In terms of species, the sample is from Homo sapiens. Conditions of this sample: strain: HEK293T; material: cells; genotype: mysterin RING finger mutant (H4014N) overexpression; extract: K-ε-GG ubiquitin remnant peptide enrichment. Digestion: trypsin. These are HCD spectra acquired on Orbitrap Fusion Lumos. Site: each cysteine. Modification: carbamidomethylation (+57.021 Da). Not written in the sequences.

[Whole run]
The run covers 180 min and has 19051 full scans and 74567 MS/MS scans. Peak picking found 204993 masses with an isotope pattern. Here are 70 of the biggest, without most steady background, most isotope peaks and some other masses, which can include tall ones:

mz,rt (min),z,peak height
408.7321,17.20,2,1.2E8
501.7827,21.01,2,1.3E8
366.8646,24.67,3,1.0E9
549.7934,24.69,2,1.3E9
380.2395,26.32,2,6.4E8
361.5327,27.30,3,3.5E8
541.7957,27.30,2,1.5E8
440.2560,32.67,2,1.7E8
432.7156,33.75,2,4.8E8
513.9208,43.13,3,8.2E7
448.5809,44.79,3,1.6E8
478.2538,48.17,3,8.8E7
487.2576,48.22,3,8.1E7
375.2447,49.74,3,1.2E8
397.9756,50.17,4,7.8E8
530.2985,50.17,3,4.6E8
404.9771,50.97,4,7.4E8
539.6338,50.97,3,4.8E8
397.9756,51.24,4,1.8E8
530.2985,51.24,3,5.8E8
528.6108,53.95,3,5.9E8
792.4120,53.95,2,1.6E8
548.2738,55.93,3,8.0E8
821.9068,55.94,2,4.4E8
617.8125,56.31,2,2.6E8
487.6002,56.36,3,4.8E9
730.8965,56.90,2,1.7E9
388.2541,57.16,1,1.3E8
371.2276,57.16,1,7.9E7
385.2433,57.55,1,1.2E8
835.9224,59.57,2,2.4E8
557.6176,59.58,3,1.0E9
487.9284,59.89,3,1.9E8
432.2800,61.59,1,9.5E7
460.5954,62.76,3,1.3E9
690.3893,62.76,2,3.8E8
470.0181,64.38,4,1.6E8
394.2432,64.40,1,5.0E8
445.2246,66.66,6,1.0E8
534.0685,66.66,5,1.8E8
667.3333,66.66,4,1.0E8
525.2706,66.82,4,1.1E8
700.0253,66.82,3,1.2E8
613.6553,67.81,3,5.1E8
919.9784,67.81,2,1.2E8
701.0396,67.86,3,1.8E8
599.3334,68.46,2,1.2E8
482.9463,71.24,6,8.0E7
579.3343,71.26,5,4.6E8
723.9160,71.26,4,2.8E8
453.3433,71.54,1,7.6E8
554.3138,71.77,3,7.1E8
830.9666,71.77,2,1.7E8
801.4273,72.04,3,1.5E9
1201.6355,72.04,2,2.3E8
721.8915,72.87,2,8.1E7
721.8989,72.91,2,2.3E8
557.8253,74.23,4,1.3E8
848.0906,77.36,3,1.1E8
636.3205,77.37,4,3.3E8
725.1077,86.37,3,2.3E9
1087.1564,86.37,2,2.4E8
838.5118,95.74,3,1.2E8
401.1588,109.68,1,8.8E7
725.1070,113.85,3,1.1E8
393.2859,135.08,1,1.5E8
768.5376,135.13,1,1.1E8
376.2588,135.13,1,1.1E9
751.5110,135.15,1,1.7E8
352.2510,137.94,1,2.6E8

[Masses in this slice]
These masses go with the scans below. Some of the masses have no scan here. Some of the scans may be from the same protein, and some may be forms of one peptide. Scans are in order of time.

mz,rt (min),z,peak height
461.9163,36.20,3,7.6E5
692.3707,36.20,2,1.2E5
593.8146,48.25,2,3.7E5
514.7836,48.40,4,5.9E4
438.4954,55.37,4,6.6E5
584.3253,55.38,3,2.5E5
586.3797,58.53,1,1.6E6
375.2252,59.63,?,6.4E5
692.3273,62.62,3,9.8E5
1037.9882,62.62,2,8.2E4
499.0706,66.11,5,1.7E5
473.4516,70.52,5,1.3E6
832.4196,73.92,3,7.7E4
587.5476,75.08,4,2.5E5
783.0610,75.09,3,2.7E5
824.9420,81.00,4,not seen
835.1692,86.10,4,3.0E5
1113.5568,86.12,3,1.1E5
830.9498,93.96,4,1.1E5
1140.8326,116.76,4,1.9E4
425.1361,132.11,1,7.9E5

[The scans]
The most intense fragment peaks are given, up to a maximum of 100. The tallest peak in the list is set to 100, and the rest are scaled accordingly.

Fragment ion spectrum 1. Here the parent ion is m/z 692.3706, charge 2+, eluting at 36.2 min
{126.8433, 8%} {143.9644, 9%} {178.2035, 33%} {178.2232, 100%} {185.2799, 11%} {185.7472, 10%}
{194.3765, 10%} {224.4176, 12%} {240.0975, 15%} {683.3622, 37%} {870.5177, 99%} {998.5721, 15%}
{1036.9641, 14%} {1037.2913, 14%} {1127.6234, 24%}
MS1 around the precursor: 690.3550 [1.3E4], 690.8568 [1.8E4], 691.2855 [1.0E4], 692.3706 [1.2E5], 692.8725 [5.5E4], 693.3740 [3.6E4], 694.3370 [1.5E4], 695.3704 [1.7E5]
Candidates, best first:
1. QQEQPAATK(gg)IR	90%
Interpreted peaks: [(870.5177, "y7"), (998.5721, "y8"), (1127.6234, "y9"), (240.0975, "b2-NH3"), (683.3622, "parent-H2O^2+")]

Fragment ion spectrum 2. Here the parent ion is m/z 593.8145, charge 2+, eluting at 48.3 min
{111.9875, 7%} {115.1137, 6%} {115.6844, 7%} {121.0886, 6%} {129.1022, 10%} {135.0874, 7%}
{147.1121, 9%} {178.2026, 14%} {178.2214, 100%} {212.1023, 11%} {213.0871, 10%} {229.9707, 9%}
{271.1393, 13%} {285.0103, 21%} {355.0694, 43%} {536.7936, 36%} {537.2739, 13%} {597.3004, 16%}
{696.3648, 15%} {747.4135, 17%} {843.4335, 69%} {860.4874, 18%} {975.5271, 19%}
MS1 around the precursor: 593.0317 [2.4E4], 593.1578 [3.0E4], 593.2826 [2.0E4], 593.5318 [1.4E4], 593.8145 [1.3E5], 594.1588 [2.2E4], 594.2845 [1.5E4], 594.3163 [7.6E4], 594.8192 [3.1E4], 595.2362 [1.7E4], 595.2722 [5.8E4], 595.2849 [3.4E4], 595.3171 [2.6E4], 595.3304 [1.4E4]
Candidates, best first:
1. NPDITK(gg)AWK	95%
Interpreted peaks: [(147.1121, "y1"), (747.4135, "y5"), (860.4874, "y6"), (975.5271, "y7"), (536.7936, "y8^2+"), (212.1023, "b2"), (129.1022, "y1-H2O")]

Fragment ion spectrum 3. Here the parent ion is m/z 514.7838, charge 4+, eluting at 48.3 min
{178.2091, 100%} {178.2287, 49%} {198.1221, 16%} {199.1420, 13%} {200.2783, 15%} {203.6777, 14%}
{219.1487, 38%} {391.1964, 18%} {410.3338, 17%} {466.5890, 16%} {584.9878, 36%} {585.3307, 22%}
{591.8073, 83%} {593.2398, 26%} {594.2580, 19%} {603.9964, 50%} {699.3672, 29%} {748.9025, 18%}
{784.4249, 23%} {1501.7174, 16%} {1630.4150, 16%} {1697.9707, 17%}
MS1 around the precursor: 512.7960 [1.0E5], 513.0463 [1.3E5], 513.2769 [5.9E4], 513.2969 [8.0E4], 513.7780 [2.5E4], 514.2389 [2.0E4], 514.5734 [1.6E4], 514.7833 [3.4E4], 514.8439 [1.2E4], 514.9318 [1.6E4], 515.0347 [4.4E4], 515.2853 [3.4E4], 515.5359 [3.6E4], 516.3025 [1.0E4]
Candidates, best first:
1. FVK(gg)AVSKPSRPDMNPIR	90%
Interpreted peaks: [(591.8073, "y10^2+"), (699.3672, "y12^2+"), (466.5890, "y12^3+"), (748.9025, "y13^2+"), (784.4249, "y14^2+"), (603.9964, "y15^3+"), (219.1487, "a2")]

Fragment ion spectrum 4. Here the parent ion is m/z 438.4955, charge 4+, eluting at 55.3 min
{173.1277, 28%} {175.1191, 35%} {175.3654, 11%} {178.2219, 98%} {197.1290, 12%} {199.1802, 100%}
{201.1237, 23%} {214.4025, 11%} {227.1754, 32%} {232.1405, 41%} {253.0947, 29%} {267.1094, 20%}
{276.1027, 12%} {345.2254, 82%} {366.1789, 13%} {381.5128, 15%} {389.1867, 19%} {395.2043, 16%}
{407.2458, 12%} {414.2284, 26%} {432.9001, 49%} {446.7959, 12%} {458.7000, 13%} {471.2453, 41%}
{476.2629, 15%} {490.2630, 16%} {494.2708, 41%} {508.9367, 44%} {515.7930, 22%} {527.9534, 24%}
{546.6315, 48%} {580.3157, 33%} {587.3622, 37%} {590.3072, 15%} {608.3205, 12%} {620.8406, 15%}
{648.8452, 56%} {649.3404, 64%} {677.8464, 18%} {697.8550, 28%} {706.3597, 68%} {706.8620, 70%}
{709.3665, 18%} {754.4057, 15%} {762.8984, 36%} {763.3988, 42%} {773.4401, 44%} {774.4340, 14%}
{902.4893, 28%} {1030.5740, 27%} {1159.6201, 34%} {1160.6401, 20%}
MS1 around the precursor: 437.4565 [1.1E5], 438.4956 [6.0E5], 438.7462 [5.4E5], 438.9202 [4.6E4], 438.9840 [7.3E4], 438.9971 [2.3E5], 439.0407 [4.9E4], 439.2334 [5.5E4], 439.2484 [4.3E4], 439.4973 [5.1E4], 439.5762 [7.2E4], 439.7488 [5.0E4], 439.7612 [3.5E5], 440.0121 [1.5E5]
Candidates, best first:
1. ILLDHEKEWK(gg)LGR	99%
Interpreted peaks: [(175.1191, "y1"), (232.1405, "y2"), (345.2254, "y3"), (587.3622, "y4"), (773.4401, "y5"), (902.4893, "y6"), (1030.5740, "y7"), (515.7930, "y7^2+"), (1159.6201, "y8"), (580.3157, "y8^2+"), (648.8452, "y9^2+"), (432.9001, "y9^3+"), (706.3597, "y10^2+"), (471.2453, "y10^3+"), (762.8984, "y11^2+"), (508.9367, "y11^3+"), (546.6315, "y12^3+"), (227.1754, "b2"), (199.1802, "a2"), (253.0947, "int. DH"), (267.1094, "int. HE"), (366.1789, "int. LDH"), (395.2043, "int. HEK"), (706.8620, "y10^2+ isotope"), (763.3988, "y11^2+ isotope")]

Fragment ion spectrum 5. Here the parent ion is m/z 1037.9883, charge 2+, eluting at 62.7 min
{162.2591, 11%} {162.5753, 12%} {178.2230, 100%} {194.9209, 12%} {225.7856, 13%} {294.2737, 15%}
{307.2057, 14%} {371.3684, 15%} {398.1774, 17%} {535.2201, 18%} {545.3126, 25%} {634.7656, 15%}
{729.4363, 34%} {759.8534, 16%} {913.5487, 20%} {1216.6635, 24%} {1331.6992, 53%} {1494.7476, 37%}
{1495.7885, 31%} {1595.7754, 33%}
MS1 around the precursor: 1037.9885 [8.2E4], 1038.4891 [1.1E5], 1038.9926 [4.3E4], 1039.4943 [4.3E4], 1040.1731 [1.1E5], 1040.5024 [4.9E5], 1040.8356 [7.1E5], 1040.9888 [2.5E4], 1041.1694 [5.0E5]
Candidates, best first:
1. SDGGYTYDTSDLAAIK(gg)QR	90%
Interpreted peaks: [(545.3126, "y3"), (729.4363, "y5"), (913.5487, "y7"), (1216.6635, "y10"), (1331.6992, "y11"), (1494.7476, "y12"), (1595.7754, "y13")]

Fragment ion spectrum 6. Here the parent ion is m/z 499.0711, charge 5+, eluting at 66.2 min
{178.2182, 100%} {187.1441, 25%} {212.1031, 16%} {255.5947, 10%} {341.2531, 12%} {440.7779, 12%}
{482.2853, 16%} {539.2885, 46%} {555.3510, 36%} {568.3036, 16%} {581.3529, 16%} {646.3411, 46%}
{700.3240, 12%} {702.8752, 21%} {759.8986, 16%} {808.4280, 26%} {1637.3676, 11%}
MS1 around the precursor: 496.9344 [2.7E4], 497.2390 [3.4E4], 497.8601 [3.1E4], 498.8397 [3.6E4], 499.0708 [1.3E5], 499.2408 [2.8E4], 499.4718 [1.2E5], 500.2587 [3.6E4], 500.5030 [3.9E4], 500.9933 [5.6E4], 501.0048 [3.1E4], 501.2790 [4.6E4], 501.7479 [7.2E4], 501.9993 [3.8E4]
Candidates, best first:
1. KVIVDFSSPNIAK(gg)EMHVGHLR	90%
Interpreted peaks: [(482.2853, "y4"), (581.3529, "y5"), (646.3411, "y10^2+"), (702.8752, "y11^2+"), (759.8986, "y12^2+"), (808.4280, "y13^2+"), (539.2885, "y13^3+"), (568.3036, "y14^3+"), (341.2531, "b3"), (555.3510, "b5"), (212.1031, "int. PN")]

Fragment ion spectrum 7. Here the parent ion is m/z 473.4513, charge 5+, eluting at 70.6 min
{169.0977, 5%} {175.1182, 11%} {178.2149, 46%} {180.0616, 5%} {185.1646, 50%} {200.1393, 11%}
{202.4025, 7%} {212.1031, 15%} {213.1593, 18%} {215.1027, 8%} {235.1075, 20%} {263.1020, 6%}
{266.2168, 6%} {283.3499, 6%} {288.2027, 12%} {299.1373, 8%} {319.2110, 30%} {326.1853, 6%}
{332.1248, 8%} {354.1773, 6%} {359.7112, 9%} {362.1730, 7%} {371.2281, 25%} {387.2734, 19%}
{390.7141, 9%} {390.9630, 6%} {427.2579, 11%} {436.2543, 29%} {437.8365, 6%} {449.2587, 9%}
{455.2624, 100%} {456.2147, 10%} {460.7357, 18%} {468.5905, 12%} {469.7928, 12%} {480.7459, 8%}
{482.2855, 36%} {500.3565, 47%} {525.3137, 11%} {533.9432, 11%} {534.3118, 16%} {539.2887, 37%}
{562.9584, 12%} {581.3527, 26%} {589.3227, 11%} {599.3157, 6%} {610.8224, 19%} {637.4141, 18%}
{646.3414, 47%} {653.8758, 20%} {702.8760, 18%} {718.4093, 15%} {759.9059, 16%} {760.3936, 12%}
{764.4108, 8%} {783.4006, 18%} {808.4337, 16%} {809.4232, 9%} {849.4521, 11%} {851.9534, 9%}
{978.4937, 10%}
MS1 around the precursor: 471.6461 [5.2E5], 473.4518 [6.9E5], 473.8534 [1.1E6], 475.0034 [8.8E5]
Against scan 6, the neutral mass is about 128.10 Da lighter. The peaks in common include scan 6's y4, y5, y10^2+, y11^2+, y12^2+, y13^2+ and y13^3+. Moved by the same mass: that scan's b3 to 213.1593 (b2 here), b5 to 427.2579 (b4 here).
Candidates, best first:
1. VIVDFSSPNIAK(gg)EMHVGHLR	99%
Interpreted peaks: [(175.1182, "y1"), (288.2027, "y2"), (482.2855, "y4"), (581.3527, "y5"), (718.4093, "y6"), (359.7112, "y6^2+"), (849.4521, "y7"), (978.4937, "y8"), (610.8224, "y9^2+"), (646.3414, "y10^2+"), (702.8760, "y11^2+"), (759.9059, "y12^2+"), (808.4337, "y13^2+"), (539.2887, "y13^3+"), (851.9534, "y14^2+"), (213.1593, "b2"), (427.2579, "b4"), (480.7459, "y8-H2O^2+"), (185.1646, "a2"), (299.1373, "int. SPN"), (362.1730, "int. VDF")]

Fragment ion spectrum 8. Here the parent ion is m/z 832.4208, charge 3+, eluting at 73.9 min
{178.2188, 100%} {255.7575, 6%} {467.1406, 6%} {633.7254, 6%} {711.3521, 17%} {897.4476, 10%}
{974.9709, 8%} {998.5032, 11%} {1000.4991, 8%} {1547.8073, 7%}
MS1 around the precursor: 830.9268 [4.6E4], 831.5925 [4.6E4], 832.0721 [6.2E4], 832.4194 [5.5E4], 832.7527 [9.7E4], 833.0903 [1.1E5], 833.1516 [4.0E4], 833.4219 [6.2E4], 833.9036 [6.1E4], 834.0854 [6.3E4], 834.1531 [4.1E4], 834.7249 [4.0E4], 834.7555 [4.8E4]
Candidates, best first:
1. DK(gg)VLTAEELNAAQTSVAYGCIK	60%
Interpreted peaks: [(711.3521, "y6"), (897.4476, "y8"), (998.5032, "y9"), (1000.4991, "b8")]

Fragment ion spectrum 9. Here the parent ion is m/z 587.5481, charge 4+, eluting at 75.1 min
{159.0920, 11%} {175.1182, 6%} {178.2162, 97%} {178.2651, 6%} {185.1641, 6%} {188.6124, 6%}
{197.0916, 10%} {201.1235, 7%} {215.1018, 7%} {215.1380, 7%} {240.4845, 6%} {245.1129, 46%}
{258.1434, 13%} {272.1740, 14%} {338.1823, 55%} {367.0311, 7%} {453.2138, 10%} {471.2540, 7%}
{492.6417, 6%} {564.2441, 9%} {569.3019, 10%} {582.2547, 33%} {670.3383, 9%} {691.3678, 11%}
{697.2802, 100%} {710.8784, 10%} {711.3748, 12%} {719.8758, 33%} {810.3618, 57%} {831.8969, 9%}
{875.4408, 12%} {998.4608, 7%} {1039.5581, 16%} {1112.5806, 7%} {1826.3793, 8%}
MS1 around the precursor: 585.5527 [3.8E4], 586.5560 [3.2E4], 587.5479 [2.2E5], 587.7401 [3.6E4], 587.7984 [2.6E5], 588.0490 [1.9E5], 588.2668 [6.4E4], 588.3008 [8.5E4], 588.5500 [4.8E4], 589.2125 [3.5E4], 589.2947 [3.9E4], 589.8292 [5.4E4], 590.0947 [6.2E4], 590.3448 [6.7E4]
Candidates, best first:
1. SGLAAK(gg)HFIDVGAGVIDEDYR	99%
Interpreted peaks: [(175.1182, "y1"), (338.1823, "y2"), (453.2138, "y3"), (582.2547, "y4"), (697.2802, "y5"), (810.3618, "y6"), (258.1434, "b3"), (1039.5581, "b9"), (691.3678, "b13^2+"), (719.8758, "b14^2+"), (564.2441, "y4-H2O"), (710.8784, "b14-H2O^2+"), (711.3748, "b14-NH3^2+"), (215.1018, "int. DV")]

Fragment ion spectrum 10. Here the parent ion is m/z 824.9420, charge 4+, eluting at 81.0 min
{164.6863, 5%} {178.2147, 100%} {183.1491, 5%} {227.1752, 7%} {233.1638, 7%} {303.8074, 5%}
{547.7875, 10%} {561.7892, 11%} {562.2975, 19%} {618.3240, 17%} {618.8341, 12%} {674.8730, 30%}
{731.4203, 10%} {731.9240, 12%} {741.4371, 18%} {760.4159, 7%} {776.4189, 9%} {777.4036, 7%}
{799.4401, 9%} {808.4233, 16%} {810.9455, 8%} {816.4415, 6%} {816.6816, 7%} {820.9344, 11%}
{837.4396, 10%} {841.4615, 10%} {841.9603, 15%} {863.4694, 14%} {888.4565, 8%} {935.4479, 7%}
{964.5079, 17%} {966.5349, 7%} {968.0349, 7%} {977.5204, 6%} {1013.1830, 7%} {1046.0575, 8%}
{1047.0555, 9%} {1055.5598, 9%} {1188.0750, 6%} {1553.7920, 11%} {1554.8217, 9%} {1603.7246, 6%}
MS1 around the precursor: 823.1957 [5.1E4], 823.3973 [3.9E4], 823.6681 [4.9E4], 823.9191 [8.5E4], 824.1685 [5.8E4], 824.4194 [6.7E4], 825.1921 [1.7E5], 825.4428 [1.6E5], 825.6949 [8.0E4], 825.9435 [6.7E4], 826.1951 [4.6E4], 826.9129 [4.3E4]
Candidates, best first:
1. FINEDRLPHLLLYGPPGTGK(gg)TSTILACAK	90%
Interpreted peaks: [(562.2975, "y5"), (776.4189, "y7"), (863.4694, "y8"), (964.5079, "y9"), (808.4233, "y15^2+"), (888.4565, "b7"), (561.7892, "b9^2+"), (618.3240, "b10^2+"), (674.8730, "b11^2+"), (731.4203, "b12^2+"), (841.4615, "b14^2+"), (1046.0575, "b19^2+"), (233.1638, "a2"), (731.9240, "b12^2+ isotope"), (841.9603, "b14^2+ isotope")]

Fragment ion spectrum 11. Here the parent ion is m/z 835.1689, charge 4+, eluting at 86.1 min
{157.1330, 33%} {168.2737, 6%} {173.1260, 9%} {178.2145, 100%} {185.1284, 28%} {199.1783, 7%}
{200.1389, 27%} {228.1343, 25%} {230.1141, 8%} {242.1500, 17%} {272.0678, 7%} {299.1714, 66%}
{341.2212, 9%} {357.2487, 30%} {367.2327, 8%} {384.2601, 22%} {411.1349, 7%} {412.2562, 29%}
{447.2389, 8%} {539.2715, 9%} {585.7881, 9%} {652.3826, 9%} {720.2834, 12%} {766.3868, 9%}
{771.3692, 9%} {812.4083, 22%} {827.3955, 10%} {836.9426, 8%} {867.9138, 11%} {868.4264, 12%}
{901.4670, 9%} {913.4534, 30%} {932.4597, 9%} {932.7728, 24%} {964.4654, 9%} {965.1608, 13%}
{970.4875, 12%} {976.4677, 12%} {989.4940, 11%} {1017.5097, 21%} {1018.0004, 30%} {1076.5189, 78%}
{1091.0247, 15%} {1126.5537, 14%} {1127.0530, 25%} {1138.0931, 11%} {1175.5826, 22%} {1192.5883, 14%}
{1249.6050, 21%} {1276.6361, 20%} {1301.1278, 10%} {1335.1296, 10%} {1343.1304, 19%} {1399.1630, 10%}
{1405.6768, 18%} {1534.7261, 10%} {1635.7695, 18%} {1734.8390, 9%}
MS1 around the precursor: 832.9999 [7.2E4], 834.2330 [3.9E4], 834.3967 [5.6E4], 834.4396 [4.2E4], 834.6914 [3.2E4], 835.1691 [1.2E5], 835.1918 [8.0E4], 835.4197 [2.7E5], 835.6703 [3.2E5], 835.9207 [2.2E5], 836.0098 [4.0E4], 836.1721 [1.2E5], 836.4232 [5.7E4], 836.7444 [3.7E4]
Candidates, best first:
1. ALNILQSTNMAFGK(gg)VTEETVYTCTGHPLK	99%
Interpreted peaks: [(357.2487, "y3"), (652.3826, "y6"), (812.4083, "y7"), (913.4534, "y8"), (1076.5189, "y9"), (1175.5826, "y10"), (1276.6361, "y11"), (1405.6768, "y12"), (1534.7261, "y13"), (1635.7695, "y14"), (1734.8390, "y15"), (867.9138, "y15^2+"), (1017.5097, "y17^2+"), (1091.0247, "y18^2+"), (1126.5537, "y19^2+"), (1343.1304, "y23^2+"), (185.1284, "b2"), (299.1714, "b3"), (412.2562, "b4"), (1335.1296, "b23-NH3^2+"), (157.1330, "a2"), (384.2601, "a4"), (200.1389, "int. LN-CO"), (228.1343, "int. LN"), (242.1500, "int. LQ"), (341.2212, "int. LNI"), (1127.0530, "y19^2+ isotope")]

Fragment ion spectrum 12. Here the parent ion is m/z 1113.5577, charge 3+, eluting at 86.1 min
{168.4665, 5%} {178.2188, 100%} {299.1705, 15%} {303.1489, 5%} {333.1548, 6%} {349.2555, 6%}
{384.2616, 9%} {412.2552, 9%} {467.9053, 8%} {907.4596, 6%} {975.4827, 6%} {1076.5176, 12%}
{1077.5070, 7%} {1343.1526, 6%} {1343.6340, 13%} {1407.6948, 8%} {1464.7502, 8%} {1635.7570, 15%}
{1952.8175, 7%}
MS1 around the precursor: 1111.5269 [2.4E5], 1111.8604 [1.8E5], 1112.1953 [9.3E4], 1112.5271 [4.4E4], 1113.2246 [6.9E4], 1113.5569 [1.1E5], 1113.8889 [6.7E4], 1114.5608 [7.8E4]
Candidates, best first:
1. ALNILQSTNMAFGK(gg)VTEETVYTCTGHPLK as its M+1 isotope	55%
Interpreted peaks: [(1076.5176, "y9"), (1635.7570, "y14"), (1343.1526, "y23^2+"), (299.1705, "b3"), (412.2552, "b4"), (1343.6340, "b23^2+"), (384.2616, "a4")]

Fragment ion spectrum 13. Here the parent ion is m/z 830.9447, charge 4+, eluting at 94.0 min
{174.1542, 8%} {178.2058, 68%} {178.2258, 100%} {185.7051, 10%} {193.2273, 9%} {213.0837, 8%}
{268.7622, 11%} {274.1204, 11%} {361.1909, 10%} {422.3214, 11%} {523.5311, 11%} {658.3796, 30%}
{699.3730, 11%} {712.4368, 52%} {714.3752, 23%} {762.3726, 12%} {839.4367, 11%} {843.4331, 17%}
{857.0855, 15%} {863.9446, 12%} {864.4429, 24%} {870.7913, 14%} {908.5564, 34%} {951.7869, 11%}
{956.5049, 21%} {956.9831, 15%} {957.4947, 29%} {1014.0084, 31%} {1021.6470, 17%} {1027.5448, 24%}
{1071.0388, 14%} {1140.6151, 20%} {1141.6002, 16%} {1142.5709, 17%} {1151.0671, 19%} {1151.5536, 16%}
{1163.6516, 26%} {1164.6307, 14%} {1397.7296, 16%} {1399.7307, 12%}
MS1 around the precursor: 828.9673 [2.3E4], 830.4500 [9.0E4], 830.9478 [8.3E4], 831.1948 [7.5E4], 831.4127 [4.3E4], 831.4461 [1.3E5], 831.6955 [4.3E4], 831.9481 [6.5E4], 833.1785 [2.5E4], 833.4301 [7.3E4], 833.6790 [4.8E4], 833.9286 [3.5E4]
Candidates, best first:
1. LK(gg)SVGIPVLCLNSVDDVFSPSHAIPIETAK	90%
Interpreted peaks: [(658.3796, "y6"), (1163.6516, "y11"), (1397.7296, "y13"), (699.3730, "y13^2+"), (863.9446, "y16^2+"), (956.9831, "y18^2+"), (1014.0084, "y19^2+"), (712.4368, "b6"), (908.5564, "b8"), (1021.6470, "b9"), (1164.6307, "b10-NH3"), (1027.5448, "b18-NH3^2+"), (1071.0388, "b19-NH3^2+"), (864.4429, "y16^2+ isotope")]

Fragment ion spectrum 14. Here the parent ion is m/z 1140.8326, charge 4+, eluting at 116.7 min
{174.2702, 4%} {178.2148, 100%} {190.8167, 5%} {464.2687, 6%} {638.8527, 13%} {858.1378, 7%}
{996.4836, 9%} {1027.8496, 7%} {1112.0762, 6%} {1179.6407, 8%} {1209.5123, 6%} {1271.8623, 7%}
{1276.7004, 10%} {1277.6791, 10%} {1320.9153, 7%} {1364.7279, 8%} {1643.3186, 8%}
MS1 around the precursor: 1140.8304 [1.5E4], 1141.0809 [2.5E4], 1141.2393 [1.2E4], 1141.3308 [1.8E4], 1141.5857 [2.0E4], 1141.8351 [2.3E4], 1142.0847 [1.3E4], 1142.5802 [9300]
Candidates, best first:
1. LNHVGDWGTQFGMLIAHLQDKFPDYLTVSPPIGDLQVFYK	60%
Interpreted peaks: [(1179.6407, "y10"), (1276.7004, "y11"), (638.8527, "y11^2+"), (464.2687, "b4")]

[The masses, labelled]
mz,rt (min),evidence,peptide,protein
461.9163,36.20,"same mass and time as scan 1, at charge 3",QQEQPAATK(gg)IR,RFC5
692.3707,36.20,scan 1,QQEQPAATK(gg)IR,RFC5
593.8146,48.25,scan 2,NPDITK(gg)AWK,RARS1
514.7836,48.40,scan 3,FVK(gg)AVSKPSRPDMNPIR,CMTR1
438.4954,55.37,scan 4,ILLDHEKEWK(gg)LGR,RARS1
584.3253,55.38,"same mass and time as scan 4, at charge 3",ILLDHEKEWK(gg)LGR,RARS1
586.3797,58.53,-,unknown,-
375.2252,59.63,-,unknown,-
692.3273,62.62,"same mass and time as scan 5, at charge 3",SDGGYTYDTSDLAAIK(gg)QR,RARS1
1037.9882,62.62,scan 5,SDGGYTYDTSDLAAIK(gg)QR,RARS1
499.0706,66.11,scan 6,KVIVDFSSPNIAK(gg)EMHVGHLR,RARS1
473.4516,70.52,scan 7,VIVDFSSPNIAK(gg)EMHVGHLR,RARS1
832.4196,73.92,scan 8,DK(gg)VLTAEELNAAQTSVAYGCIK (uncertain),"RARS1, if the peptide is right"
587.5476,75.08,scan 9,SGLAAK(gg)HFIDVGAGVIDEDYR,DUT
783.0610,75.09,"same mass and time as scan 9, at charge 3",SGLAAK(gg)HFIDVGAGVIDEDYR,DUT
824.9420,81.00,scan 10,FINEDRLPHLLLYGPPGTGK(gg)TSTILACAK,RFC5
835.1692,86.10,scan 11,ALNILQSTNMAFGK(gg)VTEETVYTCTGHPLK,RFC5
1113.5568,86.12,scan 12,ALNILQSTNMAFGK(gg)VTEETVYTCTGHPLK as its M+1 isotope (uncertain),"RFC5, if the peptide is right"
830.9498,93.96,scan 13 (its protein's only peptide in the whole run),LK(gg)SVGIPVLCLNSVDDVFSPSHAIPIETAK,ABHD3 (rests on one peptide)
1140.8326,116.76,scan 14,LNHVGDWGTQFGMLIAHLQDKFPDYLTVSPPIGDLQVFYK (uncertain),"RARS1, if the peptide is right"
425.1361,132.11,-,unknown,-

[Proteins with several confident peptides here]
- Scans 1, 10 and 11: 3 peptides of Replication factor C subunit 5 (RFC5, P40937). These scans cover residues 8-18, 47-75 and 216-244 of its 340 residues. Scan 12 may belong here too.
- Scans 2, 4, 5, 6 and 7: 5 peptides of Arginine--tRNA ligase, cytoplasmic (RARS1, P54136). These scans cover residues 193-213, 301-309, 378-395 and 564-576 of its 660 residues. Scans 8 and 14 may belong here too.